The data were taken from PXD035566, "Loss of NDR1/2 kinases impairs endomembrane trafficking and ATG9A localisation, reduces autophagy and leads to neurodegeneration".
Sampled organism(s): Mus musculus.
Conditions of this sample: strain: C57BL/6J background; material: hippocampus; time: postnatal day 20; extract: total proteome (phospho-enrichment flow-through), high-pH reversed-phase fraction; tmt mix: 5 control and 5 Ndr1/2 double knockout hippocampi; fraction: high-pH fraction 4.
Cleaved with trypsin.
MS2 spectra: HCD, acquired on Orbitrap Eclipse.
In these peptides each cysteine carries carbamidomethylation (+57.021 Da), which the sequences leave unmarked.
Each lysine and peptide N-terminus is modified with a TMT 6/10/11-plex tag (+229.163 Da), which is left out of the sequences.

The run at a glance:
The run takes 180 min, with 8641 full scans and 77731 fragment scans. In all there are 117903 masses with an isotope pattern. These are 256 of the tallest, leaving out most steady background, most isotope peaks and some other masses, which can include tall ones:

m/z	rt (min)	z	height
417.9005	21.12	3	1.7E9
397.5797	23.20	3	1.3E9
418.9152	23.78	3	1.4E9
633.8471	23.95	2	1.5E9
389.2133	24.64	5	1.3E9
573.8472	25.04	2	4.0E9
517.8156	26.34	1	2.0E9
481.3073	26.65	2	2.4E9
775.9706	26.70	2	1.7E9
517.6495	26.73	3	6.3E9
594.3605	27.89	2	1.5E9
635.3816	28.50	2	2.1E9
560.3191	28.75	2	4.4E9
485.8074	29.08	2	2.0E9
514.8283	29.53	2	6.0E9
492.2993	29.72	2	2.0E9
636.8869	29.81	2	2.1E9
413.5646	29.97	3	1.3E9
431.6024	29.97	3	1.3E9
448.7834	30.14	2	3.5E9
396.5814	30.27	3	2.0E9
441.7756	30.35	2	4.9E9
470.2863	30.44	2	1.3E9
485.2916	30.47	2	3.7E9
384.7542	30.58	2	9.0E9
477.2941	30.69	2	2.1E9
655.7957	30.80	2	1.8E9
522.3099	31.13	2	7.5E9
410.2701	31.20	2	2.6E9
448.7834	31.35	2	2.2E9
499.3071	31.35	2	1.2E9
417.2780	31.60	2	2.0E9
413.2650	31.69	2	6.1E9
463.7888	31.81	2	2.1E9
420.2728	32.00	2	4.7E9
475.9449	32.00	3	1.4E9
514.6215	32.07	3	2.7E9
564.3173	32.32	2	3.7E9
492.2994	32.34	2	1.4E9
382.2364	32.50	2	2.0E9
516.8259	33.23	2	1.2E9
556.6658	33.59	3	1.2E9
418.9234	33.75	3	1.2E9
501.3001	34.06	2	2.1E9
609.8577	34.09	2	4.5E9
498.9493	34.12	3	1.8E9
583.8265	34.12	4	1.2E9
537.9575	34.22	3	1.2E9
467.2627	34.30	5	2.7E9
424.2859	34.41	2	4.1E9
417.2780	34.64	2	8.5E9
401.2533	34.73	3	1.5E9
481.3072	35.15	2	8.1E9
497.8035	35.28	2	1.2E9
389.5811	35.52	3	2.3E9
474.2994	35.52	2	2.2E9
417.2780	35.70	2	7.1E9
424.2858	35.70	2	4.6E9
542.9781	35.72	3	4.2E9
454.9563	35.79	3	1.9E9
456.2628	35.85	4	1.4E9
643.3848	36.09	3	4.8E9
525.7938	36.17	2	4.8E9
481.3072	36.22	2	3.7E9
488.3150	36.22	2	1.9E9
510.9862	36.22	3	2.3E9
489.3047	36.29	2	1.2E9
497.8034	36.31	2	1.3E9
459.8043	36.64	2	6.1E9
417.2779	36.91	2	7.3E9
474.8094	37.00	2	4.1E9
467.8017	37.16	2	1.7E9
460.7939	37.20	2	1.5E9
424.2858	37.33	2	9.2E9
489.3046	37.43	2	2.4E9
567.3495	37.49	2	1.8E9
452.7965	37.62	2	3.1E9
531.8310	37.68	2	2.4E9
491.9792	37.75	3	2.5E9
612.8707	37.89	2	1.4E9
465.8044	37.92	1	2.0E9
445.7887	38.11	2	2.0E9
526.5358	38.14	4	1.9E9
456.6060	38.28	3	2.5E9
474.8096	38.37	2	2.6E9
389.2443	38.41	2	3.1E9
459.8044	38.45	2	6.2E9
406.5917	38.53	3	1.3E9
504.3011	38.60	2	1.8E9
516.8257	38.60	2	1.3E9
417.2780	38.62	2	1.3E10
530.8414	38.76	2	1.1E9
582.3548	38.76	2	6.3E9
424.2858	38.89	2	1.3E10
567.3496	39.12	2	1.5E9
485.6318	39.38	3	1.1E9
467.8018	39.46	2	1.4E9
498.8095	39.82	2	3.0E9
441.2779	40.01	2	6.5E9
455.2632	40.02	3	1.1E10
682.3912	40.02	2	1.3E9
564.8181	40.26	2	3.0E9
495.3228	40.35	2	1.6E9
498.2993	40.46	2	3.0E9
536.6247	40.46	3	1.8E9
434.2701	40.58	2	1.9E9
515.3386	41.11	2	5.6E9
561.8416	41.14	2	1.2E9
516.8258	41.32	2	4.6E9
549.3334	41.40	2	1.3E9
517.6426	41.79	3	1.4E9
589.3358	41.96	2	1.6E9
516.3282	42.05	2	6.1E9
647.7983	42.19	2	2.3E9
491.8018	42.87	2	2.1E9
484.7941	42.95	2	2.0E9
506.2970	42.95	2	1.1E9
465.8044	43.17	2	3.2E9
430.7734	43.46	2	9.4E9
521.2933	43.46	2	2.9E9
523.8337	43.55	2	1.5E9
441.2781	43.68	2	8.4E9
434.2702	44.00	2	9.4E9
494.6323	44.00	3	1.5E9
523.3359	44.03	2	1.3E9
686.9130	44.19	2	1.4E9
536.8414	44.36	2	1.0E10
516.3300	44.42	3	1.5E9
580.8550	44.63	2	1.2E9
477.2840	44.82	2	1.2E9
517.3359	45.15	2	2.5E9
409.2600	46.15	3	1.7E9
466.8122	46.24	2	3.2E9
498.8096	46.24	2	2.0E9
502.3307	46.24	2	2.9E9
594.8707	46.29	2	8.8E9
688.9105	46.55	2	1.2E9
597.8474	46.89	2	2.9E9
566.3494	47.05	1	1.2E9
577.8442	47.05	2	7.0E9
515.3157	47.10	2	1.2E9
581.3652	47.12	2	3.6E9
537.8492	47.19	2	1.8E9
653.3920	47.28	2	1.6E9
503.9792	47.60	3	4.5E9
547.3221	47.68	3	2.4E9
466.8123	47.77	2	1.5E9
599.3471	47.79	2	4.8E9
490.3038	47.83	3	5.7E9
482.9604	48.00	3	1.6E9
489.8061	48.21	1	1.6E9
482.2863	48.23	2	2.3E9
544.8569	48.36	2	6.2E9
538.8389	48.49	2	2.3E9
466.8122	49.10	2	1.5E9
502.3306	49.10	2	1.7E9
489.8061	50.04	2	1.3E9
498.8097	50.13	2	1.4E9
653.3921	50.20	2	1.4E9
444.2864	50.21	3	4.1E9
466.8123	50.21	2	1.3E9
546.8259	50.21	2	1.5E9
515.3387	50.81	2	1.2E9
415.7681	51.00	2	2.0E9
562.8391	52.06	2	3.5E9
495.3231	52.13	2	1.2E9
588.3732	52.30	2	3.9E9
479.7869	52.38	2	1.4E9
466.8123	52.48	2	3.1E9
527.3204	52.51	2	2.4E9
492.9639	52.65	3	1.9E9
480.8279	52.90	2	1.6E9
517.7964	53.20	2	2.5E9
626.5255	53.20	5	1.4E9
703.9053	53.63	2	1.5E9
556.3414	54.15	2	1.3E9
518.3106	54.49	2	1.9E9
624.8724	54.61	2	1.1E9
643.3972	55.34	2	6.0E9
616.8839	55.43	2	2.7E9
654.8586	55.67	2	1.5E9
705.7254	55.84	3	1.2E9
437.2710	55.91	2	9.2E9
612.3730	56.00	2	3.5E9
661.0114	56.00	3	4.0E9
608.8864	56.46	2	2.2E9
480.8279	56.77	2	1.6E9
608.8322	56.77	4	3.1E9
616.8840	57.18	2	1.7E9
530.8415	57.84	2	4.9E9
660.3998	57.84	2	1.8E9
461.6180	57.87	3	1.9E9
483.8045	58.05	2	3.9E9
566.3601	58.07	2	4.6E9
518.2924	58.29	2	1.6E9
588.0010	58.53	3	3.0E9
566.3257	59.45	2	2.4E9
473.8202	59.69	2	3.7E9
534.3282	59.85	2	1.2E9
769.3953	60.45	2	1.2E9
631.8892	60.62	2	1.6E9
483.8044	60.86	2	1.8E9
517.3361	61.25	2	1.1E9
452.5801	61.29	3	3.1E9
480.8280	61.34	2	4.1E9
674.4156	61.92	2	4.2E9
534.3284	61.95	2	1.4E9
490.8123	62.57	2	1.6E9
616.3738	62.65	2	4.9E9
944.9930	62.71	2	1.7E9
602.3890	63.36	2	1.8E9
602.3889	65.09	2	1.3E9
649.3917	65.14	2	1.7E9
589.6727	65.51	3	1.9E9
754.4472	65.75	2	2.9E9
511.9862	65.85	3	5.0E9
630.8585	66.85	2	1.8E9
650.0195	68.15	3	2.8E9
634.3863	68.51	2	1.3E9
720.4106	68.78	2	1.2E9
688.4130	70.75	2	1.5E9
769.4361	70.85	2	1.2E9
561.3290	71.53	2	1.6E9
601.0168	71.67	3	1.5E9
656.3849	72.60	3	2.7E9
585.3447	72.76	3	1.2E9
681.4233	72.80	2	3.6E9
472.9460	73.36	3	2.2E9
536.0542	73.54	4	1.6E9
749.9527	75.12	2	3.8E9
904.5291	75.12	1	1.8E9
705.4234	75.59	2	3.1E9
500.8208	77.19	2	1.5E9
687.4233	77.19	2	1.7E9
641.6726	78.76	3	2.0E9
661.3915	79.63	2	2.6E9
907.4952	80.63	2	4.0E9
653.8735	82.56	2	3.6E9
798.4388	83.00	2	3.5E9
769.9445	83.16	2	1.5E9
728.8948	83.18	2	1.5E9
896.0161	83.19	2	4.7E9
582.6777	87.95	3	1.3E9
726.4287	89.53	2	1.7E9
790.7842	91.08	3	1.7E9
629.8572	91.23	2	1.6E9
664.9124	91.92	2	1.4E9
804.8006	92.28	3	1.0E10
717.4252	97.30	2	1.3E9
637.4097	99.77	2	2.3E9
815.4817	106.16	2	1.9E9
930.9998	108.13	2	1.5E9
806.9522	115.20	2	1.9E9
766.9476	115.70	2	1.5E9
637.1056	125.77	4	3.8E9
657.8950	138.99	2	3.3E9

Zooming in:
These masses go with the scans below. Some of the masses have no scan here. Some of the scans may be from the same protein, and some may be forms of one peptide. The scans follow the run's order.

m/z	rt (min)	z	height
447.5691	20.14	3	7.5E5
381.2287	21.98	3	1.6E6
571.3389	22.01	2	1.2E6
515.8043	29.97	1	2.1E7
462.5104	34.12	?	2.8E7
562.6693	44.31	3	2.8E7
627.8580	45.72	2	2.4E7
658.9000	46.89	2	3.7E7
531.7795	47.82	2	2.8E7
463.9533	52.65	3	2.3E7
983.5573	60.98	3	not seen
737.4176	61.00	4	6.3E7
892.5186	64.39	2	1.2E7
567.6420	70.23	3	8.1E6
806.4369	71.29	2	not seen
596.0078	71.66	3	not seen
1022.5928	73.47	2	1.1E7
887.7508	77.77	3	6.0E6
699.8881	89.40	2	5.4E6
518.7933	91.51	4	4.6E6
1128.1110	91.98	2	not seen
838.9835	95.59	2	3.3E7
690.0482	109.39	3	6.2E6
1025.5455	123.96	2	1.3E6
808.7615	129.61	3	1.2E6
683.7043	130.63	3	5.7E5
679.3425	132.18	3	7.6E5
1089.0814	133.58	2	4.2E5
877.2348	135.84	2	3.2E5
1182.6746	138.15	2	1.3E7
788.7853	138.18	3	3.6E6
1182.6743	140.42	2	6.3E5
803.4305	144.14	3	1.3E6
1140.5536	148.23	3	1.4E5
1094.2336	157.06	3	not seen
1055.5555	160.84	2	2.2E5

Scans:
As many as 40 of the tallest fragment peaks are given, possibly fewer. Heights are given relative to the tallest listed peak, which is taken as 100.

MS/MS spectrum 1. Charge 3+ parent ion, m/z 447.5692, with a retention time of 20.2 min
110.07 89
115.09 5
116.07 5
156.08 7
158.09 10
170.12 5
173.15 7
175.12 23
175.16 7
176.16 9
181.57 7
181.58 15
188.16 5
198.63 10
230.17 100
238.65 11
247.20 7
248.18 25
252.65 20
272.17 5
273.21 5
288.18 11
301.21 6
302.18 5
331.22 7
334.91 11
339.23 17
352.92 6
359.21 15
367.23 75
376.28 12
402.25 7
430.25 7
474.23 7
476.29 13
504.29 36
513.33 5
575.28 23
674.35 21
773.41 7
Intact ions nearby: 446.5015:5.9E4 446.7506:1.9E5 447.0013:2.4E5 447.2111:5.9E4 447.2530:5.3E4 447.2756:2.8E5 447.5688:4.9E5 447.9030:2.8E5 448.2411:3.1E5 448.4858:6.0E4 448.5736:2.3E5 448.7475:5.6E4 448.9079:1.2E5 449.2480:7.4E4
Top candidate: HHVVTM(+15.99)SER (prob. 95%)
Protein: Dystonin (Dst, Q91ZU6)
Peak annotations: imm(H) at 110.07, y1-NH3 at 158.09, y1 at 175.12, tag ion at 230.17, b2++ at 252.65, b3++ at 302.18, a1 at 339.23, b1 at 367.23, y4-CH4SO at 474.23, a2 at 476.29, b2 at 504.29, y5-CH4SO at 575.28, y6-CH4SO at 674.35, y7-CH4SO at 773.41

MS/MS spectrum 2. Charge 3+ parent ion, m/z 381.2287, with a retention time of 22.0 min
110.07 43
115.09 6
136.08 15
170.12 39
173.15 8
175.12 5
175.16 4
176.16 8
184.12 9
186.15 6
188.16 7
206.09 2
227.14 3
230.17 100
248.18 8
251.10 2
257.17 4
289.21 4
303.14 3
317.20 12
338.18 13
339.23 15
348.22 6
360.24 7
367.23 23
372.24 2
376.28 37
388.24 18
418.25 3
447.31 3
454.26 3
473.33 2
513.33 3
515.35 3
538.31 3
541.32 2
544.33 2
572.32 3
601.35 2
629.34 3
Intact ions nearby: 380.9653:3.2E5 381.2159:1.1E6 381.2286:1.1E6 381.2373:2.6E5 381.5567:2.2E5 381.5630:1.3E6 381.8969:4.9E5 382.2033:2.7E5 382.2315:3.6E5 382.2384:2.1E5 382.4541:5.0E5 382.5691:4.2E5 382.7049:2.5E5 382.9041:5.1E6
Top candidate: SAPSGHK (prob. 98%)
Protein: mRNA-decapping enzyme 1A (Dcp1a, Q91YD3)
Peak annotations: imm(H) at 110.07, tag ion at 230.17, y2++ at 257.17, a1 at 289.21, b1 at 317.20, a2 at 360.24, y1 at 376.28, b2 at 388.24, y2 at 513.33, a4 at 544.33, b4 at 572.32, a5 at 601.35, b5 at 629.34

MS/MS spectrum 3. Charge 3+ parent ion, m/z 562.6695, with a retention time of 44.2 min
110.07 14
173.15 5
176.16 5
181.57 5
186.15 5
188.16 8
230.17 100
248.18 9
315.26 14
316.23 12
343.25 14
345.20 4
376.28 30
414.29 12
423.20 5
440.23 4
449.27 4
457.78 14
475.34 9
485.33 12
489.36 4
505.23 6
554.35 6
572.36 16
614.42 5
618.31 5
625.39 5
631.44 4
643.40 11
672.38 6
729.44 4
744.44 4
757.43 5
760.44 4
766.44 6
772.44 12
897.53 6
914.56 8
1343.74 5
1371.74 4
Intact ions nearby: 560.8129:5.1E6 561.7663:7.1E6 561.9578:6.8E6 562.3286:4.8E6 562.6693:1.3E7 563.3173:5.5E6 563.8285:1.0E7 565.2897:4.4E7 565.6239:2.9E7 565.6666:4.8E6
Top candidate: IAASAEPADRVK (prob. 99%)
Protein: Dystonin (Dst, Q91ZU6)
Peak annotations: tag ion at 230.17, a1 at 315.26, y3++ at 316.23, b1 at 343.25, y1 at 376.28, b2 at 414.29, internal PADR at 440.23, y6-NH3++ at 449.27, y6++ at 457.78, y2 at 475.34, b3 at 485.33, b4-H2O at 554.35, b4 at 572.36, y3-NH3 at 614.42, b5-H2O at 625.39, y3 at 631.44, b5 at 643.40, y11++ at 672.38, y4-NH3 at 729.44, a6 at 744.44, b6 at 772.44, y6-NH3 at 897.53, y6 at 914.56, y11 at 1343.74

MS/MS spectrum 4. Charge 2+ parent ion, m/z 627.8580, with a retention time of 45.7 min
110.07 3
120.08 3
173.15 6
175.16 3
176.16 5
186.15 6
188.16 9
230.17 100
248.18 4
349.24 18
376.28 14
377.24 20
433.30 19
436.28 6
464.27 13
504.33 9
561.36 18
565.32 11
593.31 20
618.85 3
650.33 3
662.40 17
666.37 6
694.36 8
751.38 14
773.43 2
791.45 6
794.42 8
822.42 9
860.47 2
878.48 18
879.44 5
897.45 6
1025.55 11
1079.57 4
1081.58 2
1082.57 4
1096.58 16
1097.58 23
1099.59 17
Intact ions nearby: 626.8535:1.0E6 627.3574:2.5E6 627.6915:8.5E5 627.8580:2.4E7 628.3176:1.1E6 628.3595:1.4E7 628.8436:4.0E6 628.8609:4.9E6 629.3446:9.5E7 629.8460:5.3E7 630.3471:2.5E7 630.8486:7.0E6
Top candidate: FSEASQK (prob. 99%)
Protein: Dystonin (Dst, Q91ZU6)
Peak annotations: imm(F) at 120.08, tag ion at 230.17, a1 at 349.24, y1 at 376.28, b1 at 377.24, a2 at 436.28, b2 at 464.27, y2 at 504.33, a3 at 565.32, b3 at 593.31, precursor-H2O++ at 618.85, y4 at 662.40, b5 at 751.38, y5-H2O at 773.43, y5 at 791.45, y6-H2O at 860.47, y6 at 878.48, b6 at 879.44

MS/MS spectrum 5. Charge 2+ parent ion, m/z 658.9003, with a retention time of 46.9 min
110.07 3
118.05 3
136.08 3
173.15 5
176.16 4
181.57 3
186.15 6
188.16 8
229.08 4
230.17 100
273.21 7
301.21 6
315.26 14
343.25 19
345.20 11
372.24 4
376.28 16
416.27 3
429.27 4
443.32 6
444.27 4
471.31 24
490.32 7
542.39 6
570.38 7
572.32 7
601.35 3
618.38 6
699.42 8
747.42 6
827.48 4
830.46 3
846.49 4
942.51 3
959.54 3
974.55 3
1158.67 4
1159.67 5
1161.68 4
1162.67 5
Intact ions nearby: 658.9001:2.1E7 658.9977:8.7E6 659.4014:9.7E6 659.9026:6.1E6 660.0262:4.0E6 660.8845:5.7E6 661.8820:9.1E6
Top candidate: LQVEQNK (prob. 99%)
Protein: Dystonin (Dst, Q91ZU6)
Peak annotations: tag ion at 230.17, a1 at 315.26, b1 at 343.25, y1 at 376.28, a2 at 443.32, b2 at 471.31, y2 at 490.32, a3 at 542.39, b3 at 570.38, y3-NH3 at 601.35, y3 at 618.38, b4 at 699.42, y4 at 747.42, b5 at 827.48, y5 at 846.49, y6 at 974.55

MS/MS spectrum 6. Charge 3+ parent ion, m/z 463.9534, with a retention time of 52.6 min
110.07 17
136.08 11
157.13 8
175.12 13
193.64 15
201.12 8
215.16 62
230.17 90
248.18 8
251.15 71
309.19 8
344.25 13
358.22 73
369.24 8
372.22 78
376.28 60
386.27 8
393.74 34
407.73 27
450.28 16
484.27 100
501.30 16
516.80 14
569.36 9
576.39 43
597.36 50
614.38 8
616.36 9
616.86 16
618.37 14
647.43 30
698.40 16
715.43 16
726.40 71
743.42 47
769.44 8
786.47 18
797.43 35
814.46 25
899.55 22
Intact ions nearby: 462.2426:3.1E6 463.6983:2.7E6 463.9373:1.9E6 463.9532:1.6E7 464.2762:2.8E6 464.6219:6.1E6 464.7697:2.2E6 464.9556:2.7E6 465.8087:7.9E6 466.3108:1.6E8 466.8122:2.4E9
Top candidate: RDLEALSK (prob. 99%)
Protein: Dystonin (Dst, Q91ZU6)
Peak annotations: b1++ at 193.64, internal LS at 201.12, tag ion at 230.17, b2++ at 251.15, b4++ at 372.22, y1 at 376.28, b1 at 386.27, b5++ at 407.73, b2-NH3 at 484.27, b2 at 501.30, y3 at 576.39, b3-NH3 at 597.36, b3 at 614.38, y4 at 647.43, a4 at 715.43, b4-NH3 at 726.40, b4 at 743.42, a5 at 786.47, b5-NH3 at 797.43, b5 at 814.46

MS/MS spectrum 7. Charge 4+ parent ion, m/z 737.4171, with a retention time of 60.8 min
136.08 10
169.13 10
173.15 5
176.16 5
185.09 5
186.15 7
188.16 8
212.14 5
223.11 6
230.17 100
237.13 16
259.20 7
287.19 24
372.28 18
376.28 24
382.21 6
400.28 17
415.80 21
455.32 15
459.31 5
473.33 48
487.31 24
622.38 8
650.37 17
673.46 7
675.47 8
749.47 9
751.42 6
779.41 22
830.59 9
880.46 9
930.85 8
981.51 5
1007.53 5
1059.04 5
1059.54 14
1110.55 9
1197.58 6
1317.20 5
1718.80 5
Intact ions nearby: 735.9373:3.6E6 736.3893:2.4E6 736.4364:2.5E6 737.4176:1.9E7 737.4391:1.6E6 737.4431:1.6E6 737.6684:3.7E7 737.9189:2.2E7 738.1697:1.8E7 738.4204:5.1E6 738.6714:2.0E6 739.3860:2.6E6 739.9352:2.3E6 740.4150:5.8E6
Top candidate: GLSYETTESPRPVGQVADKPK (prob. 99%)
Protein: Reticulon-1 (Rtn1, Q8K0T0)
Peak annotations: imm(Y) at 136.08, internal SP at 185.09, tag ion at 230.17, a1 at 259.20, b1 at 287.19, a2 at 372.28, y1 at 376.28, internal PVGQ at 382.21, b2 at 400.28, y3++ at 415.80, y2-H2O at 455.32, a3 at 459.31, y2 at 473.33, b3 at 487.31, a4 at 622.38, b4 at 650.37, a5 at 751.42, b5 at 779.41, y3 at 830.59, b6 at 880.46, b7 at 981.51, b18++ at 1059.04, b8 at 1110.55, b9 at 1197.58

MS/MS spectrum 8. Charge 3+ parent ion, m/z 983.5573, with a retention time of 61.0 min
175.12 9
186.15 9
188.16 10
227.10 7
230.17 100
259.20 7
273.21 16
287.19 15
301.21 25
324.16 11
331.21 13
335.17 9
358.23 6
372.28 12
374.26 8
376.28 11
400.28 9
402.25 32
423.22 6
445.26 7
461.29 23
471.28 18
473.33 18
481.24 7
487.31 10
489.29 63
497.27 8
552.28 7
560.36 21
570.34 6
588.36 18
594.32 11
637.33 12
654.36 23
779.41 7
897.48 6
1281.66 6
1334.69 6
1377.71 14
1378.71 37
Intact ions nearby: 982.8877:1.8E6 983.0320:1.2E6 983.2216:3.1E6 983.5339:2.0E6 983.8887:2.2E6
Top candidate: GLSYETTESPRPVGQVADKPK isolated at M+2 (prob. 80%)
Protein: Reticulon-1 (Rtn1, Q8K0T0), if the peptide is right
Peak annotations: tag ion at 230.17, a1 at 259.20, b1 at 287.19, a2 at 372.28, y1 at 376.28, b2 at 400.28, y2 at 473.33, b3 at 487.31, b5 at 779.41

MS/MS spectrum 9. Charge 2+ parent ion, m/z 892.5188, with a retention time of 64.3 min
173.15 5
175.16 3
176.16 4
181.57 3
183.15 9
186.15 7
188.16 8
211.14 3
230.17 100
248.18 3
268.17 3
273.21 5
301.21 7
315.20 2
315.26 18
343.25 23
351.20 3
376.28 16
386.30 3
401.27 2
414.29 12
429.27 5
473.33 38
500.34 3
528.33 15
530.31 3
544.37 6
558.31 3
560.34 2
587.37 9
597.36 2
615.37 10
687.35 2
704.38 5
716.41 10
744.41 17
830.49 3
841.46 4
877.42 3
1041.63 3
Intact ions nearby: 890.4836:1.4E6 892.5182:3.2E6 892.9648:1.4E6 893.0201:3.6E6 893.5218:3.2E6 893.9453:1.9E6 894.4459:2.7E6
Top candidate: LANSEPIGTQAPK (prob. 99%)
Protein: Dystonin (Dst, Q91ZU6)
Peak annotations: internal PI-CO at 183.15, internal PI at 211.14, tag ion at 230.17, internal PIG at 268.17, a1 at 315.26, b1 at 343.25, y1 at 376.28, a2 at 386.30, b2 at 414.29, y2 at 473.33, a3 at 500.34, b3 at 528.33, y3 at 544.37, a4 at 587.37, b4-H2O at 597.36, b4 at 615.37, a5 at 716.41, b5 at 744.41, y6 at 830.49, b6 at 841.46

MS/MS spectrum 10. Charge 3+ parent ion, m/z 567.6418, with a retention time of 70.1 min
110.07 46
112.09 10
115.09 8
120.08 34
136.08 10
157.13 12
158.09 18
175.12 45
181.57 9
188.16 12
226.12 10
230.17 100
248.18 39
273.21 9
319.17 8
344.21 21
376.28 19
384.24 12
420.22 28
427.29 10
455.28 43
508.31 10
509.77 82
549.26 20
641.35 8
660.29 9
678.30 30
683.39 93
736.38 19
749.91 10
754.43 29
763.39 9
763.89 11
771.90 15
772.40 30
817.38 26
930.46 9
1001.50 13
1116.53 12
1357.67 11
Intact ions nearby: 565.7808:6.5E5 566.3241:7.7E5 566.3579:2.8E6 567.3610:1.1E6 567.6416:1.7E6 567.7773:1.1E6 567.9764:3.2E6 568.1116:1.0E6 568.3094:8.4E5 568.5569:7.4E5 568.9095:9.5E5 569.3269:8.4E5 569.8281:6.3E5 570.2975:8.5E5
Top candidate: PGALDAIREETGSR (prob. 99%)
Protein: Reticulon-1 (Rtn1, Q8K0T0)
Peak annotations: imm(R-NH3) at 112.09, y1-NH3 at 158.09, y1 at 175.12, tag ion at 230.17, y3 at 319.17, b2 at 384.24, y4 at 420.22, a3 at 427.29, b3 at 455.28, y9++ at 509.77, y5 at 549.26, b10++ at 641.35, y6-H2O at 660.29, y6 at 678.30, b5 at 683.39, b6 at 754.43, y7-NH3 at 817.38, y8-NH3 at 930.46, y9-NH3 at 1001.50, y10-NH3 at 1116.53, y13-NH3 at 1357.67

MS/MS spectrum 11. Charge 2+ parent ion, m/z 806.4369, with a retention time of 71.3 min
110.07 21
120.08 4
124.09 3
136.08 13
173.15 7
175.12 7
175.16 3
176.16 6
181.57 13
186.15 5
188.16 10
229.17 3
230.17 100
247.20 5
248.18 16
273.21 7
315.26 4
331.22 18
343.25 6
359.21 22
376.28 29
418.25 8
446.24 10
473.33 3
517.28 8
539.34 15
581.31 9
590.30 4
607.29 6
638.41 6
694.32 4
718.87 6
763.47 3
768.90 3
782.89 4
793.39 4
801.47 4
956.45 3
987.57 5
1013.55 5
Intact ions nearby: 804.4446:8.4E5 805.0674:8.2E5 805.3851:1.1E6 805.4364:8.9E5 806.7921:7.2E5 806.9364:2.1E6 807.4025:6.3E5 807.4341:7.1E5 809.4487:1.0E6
Top candidate: no confident match

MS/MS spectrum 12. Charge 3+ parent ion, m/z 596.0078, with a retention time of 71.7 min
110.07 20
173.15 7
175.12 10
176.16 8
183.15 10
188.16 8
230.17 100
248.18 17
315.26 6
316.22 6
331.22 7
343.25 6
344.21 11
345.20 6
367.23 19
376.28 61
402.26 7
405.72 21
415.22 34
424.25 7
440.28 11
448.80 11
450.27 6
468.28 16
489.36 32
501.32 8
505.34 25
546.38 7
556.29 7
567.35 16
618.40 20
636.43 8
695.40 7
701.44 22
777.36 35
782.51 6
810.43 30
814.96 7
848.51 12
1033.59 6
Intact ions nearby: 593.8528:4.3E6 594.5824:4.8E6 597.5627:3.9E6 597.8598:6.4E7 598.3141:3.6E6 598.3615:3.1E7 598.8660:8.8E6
Top candidate: HTVQDPLM(+15.99)ELK isolated at M+1 (prob. 85%)
Protein: Dystonin (Dst, Q91ZU6)
Peak annotations: imm(H) at 110.07, tag ion at 230.17, b1 at 367.23, y1 at 376.28, b5++ at 405.72, a2 at 440.28, b2-H2O at 450.27, b2 at 468.28, y2 at 489.36, b3 at 567.35, y3 at 618.40, b4 at 695.40, y4-CH4SO at 701.44, b5 at 810.43

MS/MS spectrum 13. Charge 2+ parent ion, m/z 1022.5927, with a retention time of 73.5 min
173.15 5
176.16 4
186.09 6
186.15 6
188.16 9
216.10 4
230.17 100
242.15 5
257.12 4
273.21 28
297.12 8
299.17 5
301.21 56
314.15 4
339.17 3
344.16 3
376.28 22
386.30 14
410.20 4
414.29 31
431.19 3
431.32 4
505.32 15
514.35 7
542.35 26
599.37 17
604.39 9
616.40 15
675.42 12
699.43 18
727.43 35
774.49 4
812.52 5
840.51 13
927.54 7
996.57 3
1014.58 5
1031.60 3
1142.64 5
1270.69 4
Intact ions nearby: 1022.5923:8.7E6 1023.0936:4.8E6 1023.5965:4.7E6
Top candidate: ALQGQISSQQVAVEK (prob. 99%)
Protein: Dystonin (Dst, Q91ZU6)
Peak annotations: internal QG at 186.09, internal SQ at 216.10, tag ion at 230.17, internal LQ at 242.15, internal QQ at 257.12, a1 at 273.21, internal LQG at 299.17, b1 at 301.21, internal QGQ at 314.15, internal SQQ at 344.16, y1 at 376.28, a2 at 386.30, b2 at 414.29, internal SSQQ at 431.19, y2 at 505.32, a3 at 514.35, b3 at 542.35, b4 at 599.37, y3 at 604.39, y4 at 675.42, a5 at 699.43, b5 at 727.43, y5 at 774.49, a6 at 812.52, b6 at 840.51, b7 at 927.54, b8-H2O at 996.57, b8 at 1014.58, b9 at 1142.64, b10 at 1270.69

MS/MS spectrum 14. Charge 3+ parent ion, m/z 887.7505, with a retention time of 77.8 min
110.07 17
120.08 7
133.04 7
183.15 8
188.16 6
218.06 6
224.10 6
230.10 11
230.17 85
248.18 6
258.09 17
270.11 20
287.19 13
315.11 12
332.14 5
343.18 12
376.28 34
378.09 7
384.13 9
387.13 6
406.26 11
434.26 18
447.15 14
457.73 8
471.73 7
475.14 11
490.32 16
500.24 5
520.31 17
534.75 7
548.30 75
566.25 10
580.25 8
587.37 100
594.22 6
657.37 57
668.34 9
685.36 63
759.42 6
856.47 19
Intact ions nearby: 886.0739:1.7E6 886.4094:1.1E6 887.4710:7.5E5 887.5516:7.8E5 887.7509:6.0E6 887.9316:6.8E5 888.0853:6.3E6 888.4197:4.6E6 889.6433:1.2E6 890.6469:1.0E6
Top candidate: GFNHPCGCFCEPLPGDPNK (prob. 99%)
Protein: StAR-related lipid transfer protein 5 (Stard5, Q9EPQ7)
Peak annotations: imm(H) at 110.07, imm(F) at 120.08, imm(C(cam)) at 133.04, internal CG at 218.06, internal PC-CO at 230.10, tag ion at 230.17, internal PC at 258.09, internal PGD at 270.11, b1 at 287.19, internal PCG at 315.11, b4++ at 343.18, y1 at 376.28, internal CGC at 378.09, internal CEP at 387.13, a2 at 406.26, b2 at 434.26, b6++ at 471.73, internal PCGC at 475.14, y2 at 490.32, b7++ at 500.24, a3 at 520.31, b3 at 548.30, b8++ at 580.25, y3 at 587.37, a4 at 657.37, b4-NH3 at 668.34, b4 at 685.36, y5 at 759.42, y6 at 856.47

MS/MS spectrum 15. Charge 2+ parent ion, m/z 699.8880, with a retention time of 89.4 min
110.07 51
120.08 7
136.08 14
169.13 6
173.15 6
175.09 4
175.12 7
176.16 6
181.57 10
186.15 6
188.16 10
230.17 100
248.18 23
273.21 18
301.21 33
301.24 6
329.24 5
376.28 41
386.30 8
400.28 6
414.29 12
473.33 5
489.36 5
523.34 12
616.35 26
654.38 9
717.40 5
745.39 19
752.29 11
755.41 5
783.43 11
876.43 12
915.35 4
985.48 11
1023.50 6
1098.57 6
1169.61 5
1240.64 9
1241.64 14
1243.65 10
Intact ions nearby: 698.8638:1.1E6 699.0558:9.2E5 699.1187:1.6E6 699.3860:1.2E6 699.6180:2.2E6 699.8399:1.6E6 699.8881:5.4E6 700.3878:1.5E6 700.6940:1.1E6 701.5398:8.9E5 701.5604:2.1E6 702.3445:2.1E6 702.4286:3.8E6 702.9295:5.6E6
Top candidate: AISDEMFK (prob. 99%)
Protein: Dystonin (Dst, Q91ZU6)
Peak annotations: imm(F) at 120.08, tag ion at 230.17, a1 at 273.21, b1 at 301.21, y1 at 376.28, a2 at 386.30, b2 at 414.29, a3 at 473.33, y2 at 523.34, b4 at 616.35, y3 at 654.38, a5 at 717.40, b5 at 745.39, y4 at 783.43, b6 at 876.43, y6 at 985.48, b7 at 1023.50, y7 at 1098.57

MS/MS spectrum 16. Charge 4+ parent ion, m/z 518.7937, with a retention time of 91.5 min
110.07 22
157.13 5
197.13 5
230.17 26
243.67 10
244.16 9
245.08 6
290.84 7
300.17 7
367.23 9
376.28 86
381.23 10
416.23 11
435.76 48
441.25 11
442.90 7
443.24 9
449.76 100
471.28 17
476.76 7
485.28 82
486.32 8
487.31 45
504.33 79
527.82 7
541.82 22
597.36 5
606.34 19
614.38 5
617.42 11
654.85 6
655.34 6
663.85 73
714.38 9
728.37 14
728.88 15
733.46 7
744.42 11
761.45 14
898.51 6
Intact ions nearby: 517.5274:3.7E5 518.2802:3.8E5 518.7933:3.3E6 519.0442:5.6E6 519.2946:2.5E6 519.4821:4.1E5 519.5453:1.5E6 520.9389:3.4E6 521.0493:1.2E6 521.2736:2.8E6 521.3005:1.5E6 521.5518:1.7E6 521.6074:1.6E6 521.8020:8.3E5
Top candidate: REVFHALEDELQK (prob. 99%)
Protein: Dystonin (Dst, Q91ZU6)
Peak annotations: imm(H) at 110.07, tag ion at 230.17, y2-NH3++ at 244.16, internal ED at 245.08, b5+++ at 300.17, y1 at 376.28, b4++ at 381.23, b5-NH3++ at 441.25, b9+++ at 442.90, b9+++ 13C at 443.24, b5++ at 449.76, b6-NH3++ at 476.76, b6++ at 485.28, y2-H2O at 486.32, y2-NH3 at 487.31, y2 at 504.33, b7++ at 541.82, b3-NH3 at 597.36, b8++ at 606.34, b3 at 614.38, y3 at 617.42, b9-H2O++ at 654.85, b9-NH3++ at 655.34, b9++ at 663.85, b10++ at 728.37, b10++ 13C at 728.88, a4 at 733.46, b4-NH3 at 744.42, b4 at 761.45, b5 at 898.51

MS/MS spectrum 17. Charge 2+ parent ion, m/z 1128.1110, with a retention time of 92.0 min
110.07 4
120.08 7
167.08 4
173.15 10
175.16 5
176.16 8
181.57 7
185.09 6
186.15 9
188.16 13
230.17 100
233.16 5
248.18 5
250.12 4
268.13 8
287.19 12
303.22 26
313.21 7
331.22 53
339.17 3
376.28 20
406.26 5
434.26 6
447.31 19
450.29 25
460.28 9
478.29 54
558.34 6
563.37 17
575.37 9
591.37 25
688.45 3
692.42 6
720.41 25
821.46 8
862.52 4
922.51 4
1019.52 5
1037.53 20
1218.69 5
Top candidate: TFIETTDPSTASSLQAK (prob. 99%)
Protein: Dystonin (Dst, Q91ZU6)
Peak annotations: imm(F) at 120.08, internal PS-H2O at 167.08, internal PS at 185.09, tag ion at 230.17, a1 at 303.22, b1 at 331.22, y1 at 376.28, y2 at 447.31, a2 at 450.29, b2-H2O at 460.28, b2 at 478.29, y3-NH3 at 558.34, a3 at 563.37, y3 at 575.37, b3 at 591.37, y4 at 688.45, a4 at 692.42, b4 at 720.41, b5 at 821.46, y6 at 862.52, b6 at 922.51, b7-H2O at 1019.52, b7 at 1037.53, y10 at 1218.69

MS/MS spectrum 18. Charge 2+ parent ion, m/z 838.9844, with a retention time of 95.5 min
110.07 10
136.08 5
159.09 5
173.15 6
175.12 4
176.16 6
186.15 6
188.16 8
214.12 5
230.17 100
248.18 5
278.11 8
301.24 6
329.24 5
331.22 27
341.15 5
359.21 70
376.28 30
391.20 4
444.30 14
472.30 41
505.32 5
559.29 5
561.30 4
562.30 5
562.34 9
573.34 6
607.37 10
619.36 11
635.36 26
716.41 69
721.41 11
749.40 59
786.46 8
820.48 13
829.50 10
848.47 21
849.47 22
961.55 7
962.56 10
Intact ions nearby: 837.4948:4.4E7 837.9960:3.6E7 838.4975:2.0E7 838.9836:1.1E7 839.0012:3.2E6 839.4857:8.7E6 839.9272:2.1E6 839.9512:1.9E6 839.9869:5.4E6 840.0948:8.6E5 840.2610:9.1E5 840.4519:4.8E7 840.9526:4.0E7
Top candidate: ELYNVLPGGEK (prob. 99%)
Protein: F-box/LRR-repeat protein 16 (Fbxl16, A2RT62)
Peak annotations: imm(Y) at 136.08, internal NV at 214.12, tag ion at 230.17, internal YN at 278.11, a1 at 331.22, internal PGGE at 341.15, b1 at 359.21, y1 at 376.28, internal LYN at 391.20, a2 at 444.30, b2 at 472.30, y2 at 505.32, y3 at 562.34, a3 at 607.37, y4 at 619.36, b3 at 635.36, y5 at 716.41, a4 at 721.41, b4 at 749.40, a5 at 820.48, y6 at 829.50, b5 at 848.47, b5 13C at 849.47, b6 at 961.55

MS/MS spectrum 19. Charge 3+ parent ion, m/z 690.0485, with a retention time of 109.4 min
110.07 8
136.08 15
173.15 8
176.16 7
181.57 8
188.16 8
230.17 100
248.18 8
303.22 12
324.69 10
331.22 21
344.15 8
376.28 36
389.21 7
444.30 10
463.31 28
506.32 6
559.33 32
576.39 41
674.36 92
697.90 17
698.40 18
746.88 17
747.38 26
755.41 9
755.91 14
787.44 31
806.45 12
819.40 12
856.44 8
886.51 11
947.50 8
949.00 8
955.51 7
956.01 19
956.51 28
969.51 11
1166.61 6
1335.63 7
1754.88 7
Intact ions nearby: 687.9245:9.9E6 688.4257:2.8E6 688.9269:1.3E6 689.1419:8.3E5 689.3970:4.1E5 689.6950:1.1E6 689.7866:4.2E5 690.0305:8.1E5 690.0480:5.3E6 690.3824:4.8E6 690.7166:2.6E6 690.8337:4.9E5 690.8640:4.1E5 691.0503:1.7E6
Top candidate: TLDDIVGRYDDLSK (prob. 99%)
Protein: Dystonin (Dst, Q91ZU6)
Peak annotations: imm(Y) at 136.08, tag ion at 230.17, a1 at 303.22, b1 at 331.22, internal LDD at 344.15, y1 at 376.28, b2 at 444.30, y2 at 463.31, b3 at 559.33, y3 at 576.39, b4 at 674.36, y10++ at 697.90, y10++ 13C at 698.40, b11++ at 746.88, b11++ 13C at 747.38, y11++ at 755.41, y11++ 13C at 755.91, b5 at 787.44, y5 at 806.45, b6 at 886.51, y6 at 969.51

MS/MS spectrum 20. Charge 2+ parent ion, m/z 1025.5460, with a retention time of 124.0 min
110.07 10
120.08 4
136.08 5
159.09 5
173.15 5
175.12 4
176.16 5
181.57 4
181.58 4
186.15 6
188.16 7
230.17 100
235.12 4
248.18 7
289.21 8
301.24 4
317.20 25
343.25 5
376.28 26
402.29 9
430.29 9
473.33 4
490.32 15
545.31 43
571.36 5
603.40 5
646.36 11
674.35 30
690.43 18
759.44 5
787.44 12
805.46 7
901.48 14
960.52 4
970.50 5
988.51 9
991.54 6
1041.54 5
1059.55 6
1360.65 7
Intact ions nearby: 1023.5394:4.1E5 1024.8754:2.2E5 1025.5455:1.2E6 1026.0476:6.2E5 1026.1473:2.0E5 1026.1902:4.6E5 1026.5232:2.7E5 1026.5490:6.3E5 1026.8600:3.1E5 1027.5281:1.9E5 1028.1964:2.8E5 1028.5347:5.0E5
Top candidate: SIDELNSAWDSLNK (prob. 99%)
Protein: Dystonin (Dst, Q91ZU6)
Peak annotations: imm(W) at 159.09, tag ion at 230.17, a1 at 289.21, b1 at 317.20, y1 at 376.28, a2 at 402.29, b2 at 430.29, y2 at 490.32, b3 at 545.31, y3 at 603.40, a4 at 646.36, b4 at 674.35, y4 at 690.43, a5 at 759.44, b5 at 787.44, y5 at 805.46, b6 at 901.48, a7 at 960.52, b7-H2O at 970.50, b7 at 988.51, y6 at 991.54, b8-H2O at 1041.54, b8 at 1059.55, b10 at 1360.65

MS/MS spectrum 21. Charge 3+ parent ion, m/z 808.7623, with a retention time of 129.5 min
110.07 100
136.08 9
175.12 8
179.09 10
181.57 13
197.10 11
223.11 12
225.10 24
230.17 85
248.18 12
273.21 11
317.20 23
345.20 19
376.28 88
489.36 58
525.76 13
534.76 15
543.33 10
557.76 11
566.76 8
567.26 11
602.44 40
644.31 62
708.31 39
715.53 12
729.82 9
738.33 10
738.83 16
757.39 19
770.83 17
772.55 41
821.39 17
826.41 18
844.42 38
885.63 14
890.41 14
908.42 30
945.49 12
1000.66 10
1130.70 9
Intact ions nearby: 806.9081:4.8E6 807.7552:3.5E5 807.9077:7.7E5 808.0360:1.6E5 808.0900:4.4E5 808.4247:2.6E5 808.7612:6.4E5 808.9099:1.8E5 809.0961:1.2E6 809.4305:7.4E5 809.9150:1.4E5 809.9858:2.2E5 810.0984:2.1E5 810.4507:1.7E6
Top candidate: DM(+15.99)TDISHSYEDLGLLLK (prob. 99%)
Protein: Dystonin (Dst, Q91ZU6)
Peak annotations: imm(H) at 110.07, imm(Y) at 136.08, internal SH-CO at 197.10, internal SH at 225.10, tag ion at 230.17, a1 at 317.20, b1 at 345.20, y1 at 376.28, y2 at 489.36, b8-H2O++ at 557.76, b8++ at 566.76, b8++ 13C at 567.26, y3 at 602.44, b4-CH4SO at 644.31, b4 at 708.31, y4 at 715.53, b5-CH4SO at 757.39, y5 at 772.55, b5 at 821.39, b6-CH4SO at 844.42, y6 at 885.63, b6-H2O at 890.41, b6 at 908.42, y7 at 1000.66

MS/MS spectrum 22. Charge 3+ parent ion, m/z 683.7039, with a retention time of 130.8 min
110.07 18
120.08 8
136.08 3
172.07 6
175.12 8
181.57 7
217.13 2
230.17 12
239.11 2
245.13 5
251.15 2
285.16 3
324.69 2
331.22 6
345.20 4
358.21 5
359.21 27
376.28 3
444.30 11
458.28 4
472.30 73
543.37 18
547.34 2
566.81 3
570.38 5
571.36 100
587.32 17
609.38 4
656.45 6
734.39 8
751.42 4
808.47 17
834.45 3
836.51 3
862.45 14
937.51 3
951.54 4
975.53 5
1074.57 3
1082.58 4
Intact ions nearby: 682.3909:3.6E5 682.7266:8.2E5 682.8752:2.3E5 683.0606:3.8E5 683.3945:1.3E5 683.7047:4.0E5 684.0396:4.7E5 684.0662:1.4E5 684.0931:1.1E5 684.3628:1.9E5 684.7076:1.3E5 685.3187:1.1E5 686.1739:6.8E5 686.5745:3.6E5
Top candidate: DLEFQLHEPFLLYR (prob. 99%)
Protein: mRNA-decapping enzyme 1A (Dcp1a, Q91YD3)
Peak annotations: imm(H) at 110.07, imm(F) at 120.08, imm(Y) at 136.08, y1 at 175.12, tag ion at 230.17, b1 at 345.20, internal PFL at 358.21, b2 at 458.28, b3 at 587.32, b4 at 734.39, y6 at 808.47, a5 at 834.45, b5 at 862.45, y7 at 937.51, b6 at 975.53, y8 at 1074.57

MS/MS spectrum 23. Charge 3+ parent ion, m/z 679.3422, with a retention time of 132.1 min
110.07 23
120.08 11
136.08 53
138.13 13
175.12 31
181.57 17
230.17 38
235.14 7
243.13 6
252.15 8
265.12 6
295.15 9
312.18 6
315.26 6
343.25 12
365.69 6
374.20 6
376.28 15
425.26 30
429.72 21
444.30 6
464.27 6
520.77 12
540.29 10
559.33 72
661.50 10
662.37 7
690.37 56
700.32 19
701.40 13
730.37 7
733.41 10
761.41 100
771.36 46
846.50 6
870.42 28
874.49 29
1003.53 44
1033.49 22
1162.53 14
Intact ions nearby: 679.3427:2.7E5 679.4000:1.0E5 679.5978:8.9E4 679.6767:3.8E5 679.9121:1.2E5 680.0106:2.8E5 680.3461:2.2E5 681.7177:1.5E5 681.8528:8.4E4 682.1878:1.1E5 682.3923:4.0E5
Top candidate: ITDMALEYVACDLHR (prob. 99%)
Protein: F-box/LRR-repeat protein 16 (Fbxl16, A2RT62)
Peak annotations: imm(H) at 110.07, imm(Y) at 136.08, y1 at 175.12, tag ion at 230.17, internal LE at 243.13, y2-NH3 at 295.15, y2 at 312.18, a1 at 315.26, b1 at 343.25, y3 at 425.26, b2 at 444.30, y4 at 540.29, b3 at 559.33, a4 at 662.37, b4 at 690.37, y5 at 700.32, a5 at 733.41, b5 at 761.41, y6 at 771.36, a6 at 846.50, y7 at 870.42, b6 at 874.49, b7 at 1003.53, y8 at 1033.49, y9 at 1162.53

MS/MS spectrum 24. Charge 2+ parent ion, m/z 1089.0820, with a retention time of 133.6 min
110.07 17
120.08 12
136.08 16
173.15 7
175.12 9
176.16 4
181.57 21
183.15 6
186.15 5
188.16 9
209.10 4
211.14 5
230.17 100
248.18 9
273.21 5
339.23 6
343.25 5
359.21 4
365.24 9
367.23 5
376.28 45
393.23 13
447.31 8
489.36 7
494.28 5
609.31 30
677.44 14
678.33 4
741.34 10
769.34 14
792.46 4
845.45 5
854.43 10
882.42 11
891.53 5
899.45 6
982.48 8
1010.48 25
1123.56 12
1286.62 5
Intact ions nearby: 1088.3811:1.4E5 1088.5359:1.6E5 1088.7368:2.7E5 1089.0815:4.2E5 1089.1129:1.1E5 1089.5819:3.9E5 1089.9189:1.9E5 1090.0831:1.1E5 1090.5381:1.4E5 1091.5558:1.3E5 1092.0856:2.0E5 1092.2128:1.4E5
Top candidate: YTDCLQLYVN(+0.98)STLK (prob. 99%)
Protein: Reticulon-1 (Rtn1, Q8K0T0)
Peak annotations: imm(Y) at 136.08, tag ion at 230.17, a1 at 365.24, y1 at 376.28, b1 at 393.23, y2 at 489.36, b2 at 494.28, b3 at 609.31, y4 at 677.44, a4 at 741.34, b4 at 769.34, y5 at 792.46, a5 at 854.43, b5 at 882.42, y6 at 891.53, a6 at 982.48, b6 at 1010.48, b7 at 1123.56, b8 at 1286.62

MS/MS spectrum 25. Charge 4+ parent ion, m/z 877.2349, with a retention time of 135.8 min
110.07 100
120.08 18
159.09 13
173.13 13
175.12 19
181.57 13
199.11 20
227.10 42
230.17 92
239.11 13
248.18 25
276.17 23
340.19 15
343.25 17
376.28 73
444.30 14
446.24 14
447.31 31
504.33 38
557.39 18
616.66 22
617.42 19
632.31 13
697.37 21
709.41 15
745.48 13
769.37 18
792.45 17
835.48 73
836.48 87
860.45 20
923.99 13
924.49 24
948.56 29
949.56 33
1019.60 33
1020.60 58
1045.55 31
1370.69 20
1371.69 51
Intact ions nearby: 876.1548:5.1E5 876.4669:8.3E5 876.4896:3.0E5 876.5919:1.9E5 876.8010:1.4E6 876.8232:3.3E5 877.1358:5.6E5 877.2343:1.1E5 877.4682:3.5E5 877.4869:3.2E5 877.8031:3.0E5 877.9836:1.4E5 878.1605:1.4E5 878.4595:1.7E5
Top candidate: TDEGHPFKAYLELEITLSQEQIQK isolated at M+1 (prob. 90%)
Protein: Reticulon-1 (Rtn1, Q8K0T0)
Peak annotations: imm(H) at 110.07, imm(F) at 120.08, tag ion at 230.17, y1 at 376.28, b2 at 446.24, y2 at 504.33, y3 at 617.42, b4 at 632.31, y4 at 745.48, b5 at 769.37, b12++ at 923.99, b12++ 13C at 924.49

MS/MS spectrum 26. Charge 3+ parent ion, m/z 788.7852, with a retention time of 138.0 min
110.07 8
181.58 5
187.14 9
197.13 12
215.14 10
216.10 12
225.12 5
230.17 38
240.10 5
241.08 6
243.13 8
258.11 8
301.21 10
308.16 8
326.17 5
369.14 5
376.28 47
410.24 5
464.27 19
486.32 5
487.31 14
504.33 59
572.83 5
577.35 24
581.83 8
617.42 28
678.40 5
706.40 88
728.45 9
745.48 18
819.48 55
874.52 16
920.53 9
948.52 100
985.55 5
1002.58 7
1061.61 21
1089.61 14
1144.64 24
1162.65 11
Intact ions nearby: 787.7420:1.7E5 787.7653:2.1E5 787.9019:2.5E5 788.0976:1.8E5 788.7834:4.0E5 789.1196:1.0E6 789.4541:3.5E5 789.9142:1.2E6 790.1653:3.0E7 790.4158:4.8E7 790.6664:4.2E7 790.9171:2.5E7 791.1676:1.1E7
Top candidate: AYLELEITLSQEQIQK (prob. 99%)
Protein: Reticulon-1 (Rtn1, Q8K0T0)
Peak annotations: internal IT-CO at 187.14, internal IT-H2O at 197.13, internal IT at 215.14, internal SQ at 216.10, internal LE-H2O at 225.12, tag ion at 230.17, internal QE-H2O at 240.10, internal LE at 243.13, internal QE at 258.11, b1 at 301.21, y1 at 376.28, b2 at 464.27, y2-H2O at 486.32, y2-NH3 at 487.31, y2 at 504.33, b3 at 577.35, y3 at 617.42, a4 at 678.40, b4 at 706.40, y4-NH3 at 728.45, y4 at 745.48, b5 at 819.48, y5 at 874.52, a6 at 920.53, b6 at 948.52, y6-NH3 at 985.55, y6 at 1002.58, b7 at 1061.61, y7 at 1089.61, b8-H2O at 1144.64, b8 at 1162.65

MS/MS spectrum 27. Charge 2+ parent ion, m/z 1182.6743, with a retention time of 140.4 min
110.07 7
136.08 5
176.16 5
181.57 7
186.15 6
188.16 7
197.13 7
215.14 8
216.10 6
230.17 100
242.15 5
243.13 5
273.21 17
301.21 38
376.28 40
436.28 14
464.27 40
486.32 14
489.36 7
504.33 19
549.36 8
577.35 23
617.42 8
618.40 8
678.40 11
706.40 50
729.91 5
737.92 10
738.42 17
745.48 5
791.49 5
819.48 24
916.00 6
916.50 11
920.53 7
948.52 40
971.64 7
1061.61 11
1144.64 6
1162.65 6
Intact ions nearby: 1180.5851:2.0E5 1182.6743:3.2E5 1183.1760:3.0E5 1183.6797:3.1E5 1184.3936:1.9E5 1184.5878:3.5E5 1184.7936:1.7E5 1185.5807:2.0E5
Same neutral mass as scan 26, at another charge, but 2 min later. Recurring here: scan 26's b5, b6, b7, b8, y1, y2, y3 and y4.
Top candidate: AYLELEITLSQEQIQK (prob. 99%)
Protein: Reticulon-1 (Rtn1, Q8K0T0)
Peak annotations: imm(Y) at 136.08, internal IT-H2O at 197.13, internal IT at 215.14, internal SQ at 216.10, tag ion at 230.17, internal QI at 242.15, internal LE at 243.13, a1 at 273.21, b1 at 301.21, y1 at 376.28, a2 at 436.28, b2 at 464.27, y2-H2O at 486.32, y2 at 504.33, a3 at 549.36, b3 at 577.35, y3 at 617.42, a4 at 678.40, b4 at 706.40, y4 at 745.48, a5 at 791.49, b5 at 819.48, a6 at 920.53, b6 at 948.52, b7 at 1061.61, b8-H2O at 1144.64, b8 at 1162.65

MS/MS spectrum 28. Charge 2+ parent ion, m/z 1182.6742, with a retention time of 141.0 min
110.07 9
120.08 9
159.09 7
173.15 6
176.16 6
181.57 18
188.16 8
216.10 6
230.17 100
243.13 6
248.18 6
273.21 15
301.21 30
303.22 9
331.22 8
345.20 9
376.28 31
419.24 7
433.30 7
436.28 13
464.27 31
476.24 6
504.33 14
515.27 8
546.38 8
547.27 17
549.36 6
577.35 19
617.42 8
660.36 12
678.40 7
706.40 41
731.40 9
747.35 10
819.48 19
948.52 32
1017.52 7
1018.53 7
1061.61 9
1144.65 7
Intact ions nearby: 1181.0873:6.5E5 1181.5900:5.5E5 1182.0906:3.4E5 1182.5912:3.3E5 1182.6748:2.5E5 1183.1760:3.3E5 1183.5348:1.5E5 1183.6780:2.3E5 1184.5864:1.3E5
Same neutral mass as scan 26, at another charge, but 3 min later. Recurring here: scan 26's b3, b4, b5, b6, b7, y1, y2 and y3.
Top candidate: AYLELEITLSQEQIQK (prob. 99%)
Protein: Reticulon-1 (Rtn1, Q8K0T0)
Peak annotations: internal SQ at 216.10, tag ion at 230.17, internal LE at 243.13, a1 at 273.21, b1 at 301.21, y1 at 376.28, a2 at 436.28, b2 at 464.27, y2 at 504.33, a3 at 549.36, b3 at 577.35, y3 at 617.42, a4 at 678.40, b4 at 706.40, b5 at 819.48, b6 at 948.52, b7 at 1061.61, b8-H2O at 1144.65

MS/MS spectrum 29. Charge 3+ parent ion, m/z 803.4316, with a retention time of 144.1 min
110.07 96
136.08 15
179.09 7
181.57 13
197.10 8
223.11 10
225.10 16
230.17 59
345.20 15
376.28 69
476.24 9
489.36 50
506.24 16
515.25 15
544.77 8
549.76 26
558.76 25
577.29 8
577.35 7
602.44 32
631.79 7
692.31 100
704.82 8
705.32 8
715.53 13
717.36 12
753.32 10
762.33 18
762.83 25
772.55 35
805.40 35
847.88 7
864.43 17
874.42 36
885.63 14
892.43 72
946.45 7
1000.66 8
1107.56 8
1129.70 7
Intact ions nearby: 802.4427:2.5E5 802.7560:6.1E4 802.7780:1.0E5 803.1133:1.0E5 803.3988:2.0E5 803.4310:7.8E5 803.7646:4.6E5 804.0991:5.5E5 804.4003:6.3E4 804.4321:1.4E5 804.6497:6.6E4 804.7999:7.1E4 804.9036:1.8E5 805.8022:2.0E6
Relative to scan 21, the neutral mass is about 15.99 Da lighter. Shared peaks include that scan's b1, y1, y2, y3, y4, y5, y6 and y7. Moved by the same mass, divided by the ion's charge: that scan's b4 to 692.31, b5 to 805.40, b6 to 892.43, b8++ to 558.76.
Top candidate: DMTDISHSYEDLGLLLK (prob. 99%)
Protein: Dystonin (Dst, Q91ZU6)
Peak annotations: imm(H) at 110.07, imm(Y) at 136.08, internal SH-CO at 197.10, internal SH at 225.10, tag ion at 230.17, b1 at 345.20, y1 at 376.28, b2 at 476.24, y2 at 489.36, b7-H2O++ at 506.24, b7++ at 515.25, b8-H2O++ at 549.76, b8++ at 558.76, b3 at 577.29, y3 at 602.44, b4 at 692.31, b10++ at 704.82, b10++ 13C at 705.32, y4 at 715.53, b11-H2O++ at 753.32, b11++ at 762.33, b11++ 13C at 762.83, y5 at 772.55, b5 at 805.40, a6 at 864.43, b6-H2O at 874.42, y6 at 885.63, b6 at 892.43, y7 at 1000.66, y8 at 1129.70

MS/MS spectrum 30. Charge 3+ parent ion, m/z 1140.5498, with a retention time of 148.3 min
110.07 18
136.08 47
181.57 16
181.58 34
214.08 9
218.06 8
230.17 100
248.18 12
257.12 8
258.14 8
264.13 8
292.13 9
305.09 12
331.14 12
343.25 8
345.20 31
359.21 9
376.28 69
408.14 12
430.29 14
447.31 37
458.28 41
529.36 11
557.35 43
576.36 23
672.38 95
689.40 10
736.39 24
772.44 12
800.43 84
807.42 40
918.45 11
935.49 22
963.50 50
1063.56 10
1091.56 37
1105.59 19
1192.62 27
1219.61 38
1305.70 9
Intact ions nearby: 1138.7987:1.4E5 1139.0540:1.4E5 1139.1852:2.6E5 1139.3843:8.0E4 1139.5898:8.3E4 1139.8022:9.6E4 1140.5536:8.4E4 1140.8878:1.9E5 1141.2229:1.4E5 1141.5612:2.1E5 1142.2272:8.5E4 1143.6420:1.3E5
Top candidate: DLVDQYQQYEDASCGLLSGLQACEAK (prob. 99%)
Protein: Dystonin (Dst, Q91ZU6)
Peak annotations: imm(Y) at 136.08, internal CG at 218.06, tag ion at 230.17, internal QQ at 257.12, internal LSG at 258.14, internal QY-CO at 264.13, internal QY at 292.13, internal SCG at 305.09, internal CGL at 331.14, b1 at 345.20, y1 at 376.28, internal YED at 408.14, a2 at 430.29, y2 at 447.31, b2 at 458.28, a3 at 529.36, b3 at 557.35, y3 at 576.36, b4 at 672.38, y4 at 736.39, a5 at 772.44, b5 at 800.43, y5 at 807.42, y6-NH3 at 918.45, y6 at 935.49, b6 at 963.50, a7 at 1063.56, b7 at 1091.56, y8 at 1105.59, y9 at 1192.62, b8 at 1219.61, y10 at 1305.70

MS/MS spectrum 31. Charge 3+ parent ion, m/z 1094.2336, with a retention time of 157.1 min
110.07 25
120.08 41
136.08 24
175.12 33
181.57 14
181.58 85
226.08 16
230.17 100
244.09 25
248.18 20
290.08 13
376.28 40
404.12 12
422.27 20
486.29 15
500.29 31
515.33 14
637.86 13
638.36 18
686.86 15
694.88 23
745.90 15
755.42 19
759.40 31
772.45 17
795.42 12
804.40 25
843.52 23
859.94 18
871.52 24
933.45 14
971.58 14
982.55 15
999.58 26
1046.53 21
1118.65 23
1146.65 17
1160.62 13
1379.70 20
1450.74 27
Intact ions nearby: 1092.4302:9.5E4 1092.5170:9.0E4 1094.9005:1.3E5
Top candidate: RLESGVQFQNEAEIAGYILECENLLR (prob. 99%)
Protein: Dystonin (Dst, Q91ZU6)
Peak annotations: imm(F) at 120.08, imm(Y) at 136.08, y1 at 175.12, internal NE-H2O at 226.08, tag ion at 230.17, internal NE at 244.09, internal EC at 290.08, internal CEN at 404.12, b7++ at 500.29, y4 at 515.33, b9++ at 637.86, b9++ 13C at 638.36, b10++ at 694.88, b5-NH3 at 755.42, b11++ at 759.40, b5 at 772.45, y6 at 804.40, a6 at 843.52, b6 at 871.52, y7 at 933.45, a7 at 971.58, b7-NH3 at 982.55, b7 at 999.58, y8 at 1046.53, a8 at 1118.65, b8 at 1146.65, y11 at 1379.70, y12 at 1450.74

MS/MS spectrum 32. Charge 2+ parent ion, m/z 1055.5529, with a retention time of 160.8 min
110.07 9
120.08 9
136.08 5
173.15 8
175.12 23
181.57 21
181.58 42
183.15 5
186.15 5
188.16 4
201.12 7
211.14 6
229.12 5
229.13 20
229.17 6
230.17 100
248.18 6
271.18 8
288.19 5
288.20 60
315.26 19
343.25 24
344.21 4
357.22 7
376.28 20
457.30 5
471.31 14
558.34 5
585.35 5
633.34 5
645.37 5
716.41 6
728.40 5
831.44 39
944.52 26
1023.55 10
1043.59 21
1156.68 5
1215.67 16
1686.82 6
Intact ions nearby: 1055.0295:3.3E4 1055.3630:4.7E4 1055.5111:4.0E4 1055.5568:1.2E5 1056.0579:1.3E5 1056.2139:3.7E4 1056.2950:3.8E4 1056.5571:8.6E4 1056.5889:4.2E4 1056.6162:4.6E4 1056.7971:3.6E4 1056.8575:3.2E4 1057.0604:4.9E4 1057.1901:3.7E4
Top candidate: IQSSADLVIQEFM(+15.99)DLR (prob. 99%)
Protein: Dystonin (Dst, Q91ZU6)
Peak annotations: imm(F) at 120.08, y1 at 175.12, internal DL-CO at 201.12, internal DL at 229.12, tag ion at 230.17, y2-NH3 at 271.18, y2 at 288.20, a1 at 315.26, b1 at 343.25, b2 at 471.31, b3 at 558.34, y5-CH4SO at 633.34, b4 at 645.37, b5 at 716.41, b6 at 831.44, b7 at 944.52, precursor-CH4SO++ at 1023.55, b8 at 1043.59, b9 at 1156.68, y10-CH4SO at 1215.67

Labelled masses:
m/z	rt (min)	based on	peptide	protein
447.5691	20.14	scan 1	HHVVTM(+15.99)SER	Dst
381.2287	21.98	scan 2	SAPSGHK	Dcp1a
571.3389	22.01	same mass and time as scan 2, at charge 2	SAPSGHK	Dcp1a
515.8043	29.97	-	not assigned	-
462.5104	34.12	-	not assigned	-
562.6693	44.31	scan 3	IAASAEPADRVK	Dst
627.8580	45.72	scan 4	FSEASQK	Dst
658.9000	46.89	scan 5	LQVEQNK	Dst
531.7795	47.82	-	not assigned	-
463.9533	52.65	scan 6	RDLEALSK	Dst
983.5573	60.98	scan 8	GLSYETTESPRPVGQVADKPK isolated at M+2 (uncertain)	Rtn1, if the peptide is right
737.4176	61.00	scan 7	GLSYETTESPRPVGQVADKPK	Rtn1
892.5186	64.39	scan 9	LANSEPIGTQAPK	Dst
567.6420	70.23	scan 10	PGALDAIREETGSR	Rtn1
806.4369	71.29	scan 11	not assigned	-
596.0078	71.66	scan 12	HTVQDPLM(+15.99)ELK isolated at M+1	Dst
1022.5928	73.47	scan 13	ALQGQISSQQVAVEK	Dst
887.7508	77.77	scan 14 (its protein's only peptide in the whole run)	GFNHPCGCFCEPLPGDPNK	Stard5 (rests on one peptide)
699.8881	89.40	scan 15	AISDEMFK	Dst
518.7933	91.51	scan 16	REVFHALEDELQK	Dst
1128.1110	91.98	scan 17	TFIETTDPSTASSLQAK	Dst
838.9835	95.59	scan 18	ELYNVLPGGEK	Fbxl16
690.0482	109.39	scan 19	TLDDIVGRYDDLSK	Dst
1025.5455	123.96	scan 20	SIDELNSAWDSLNK	Dst
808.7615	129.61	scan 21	DM(+15.99)TDISHSYEDLGLLLK	Dst
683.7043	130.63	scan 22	DLEFQLHEPFLLYR	Dcp1a
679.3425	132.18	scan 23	ITDMALEYVACDLHR	Fbxl16
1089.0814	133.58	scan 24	YTDCLQLYVN(+0.98)STLK	Rtn1
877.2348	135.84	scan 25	TDEGHPFKAYLELEITLSQEQIQK isolated at M+1	Rtn1
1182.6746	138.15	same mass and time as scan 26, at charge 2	AYLELEITLSQEQIQK	Rtn1
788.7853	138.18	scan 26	AYLELEITLSQEQIQK	Rtn1
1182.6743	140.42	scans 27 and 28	AYLELEITLSQEQIQK	Rtn1
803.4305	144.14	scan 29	DMTDISHSYEDLGLLLK	Dst
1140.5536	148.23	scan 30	DLVDQYQQYEDASCGLLSGLQACEAK	Dst
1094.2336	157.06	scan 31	RLESGVQFQNEAEIAGYILECENLLR	Dst
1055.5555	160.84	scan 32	IQSSADLVIQEFM(+15.99)DLR	Dst

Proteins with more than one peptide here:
- Scans 1, 3, 4, 5, 6, 9, 12, 13, 15, 16, 17, 19, 20, 21, 29, 30, 31 and 32: 17 peptides of Dystonin (Dst, Q91ZU6). These scans cover residues 289-297, 417-442, 1225-1237, 1240-1247, 1388-1403, 3972-3997, 4022-4036, 4061-4074, 4154-4170, 4178-4184, 4417-4433, 4484-4490, 5184-5191, 5390-5401, 5455-5467, 6062-6075 and 6167-6177 of its 7393 residues.
- Scans 2 and 22: 2 peptides of mRNA-decapping enzyme 1A (Dcp1a, Q91YD3). These scans cover residues 105-118 and 229-235 of its 602 residues.
- Scans 7, 10, 24, 25, 26, 27 and 28: 5 peptides of Reticulon-1 (Rtn1, Q8K0T0). These scans cover residues 365-385, 492-505 and 655-692 of its 780 residues. Scan 8 may belong here too.
- Scans 18 and 23: 2 peptides of F-box/LRR-repeat protein 16 (Fbxl16, A2RT62). These scans cover residues 145-155 and 359-373 of its 479 residues.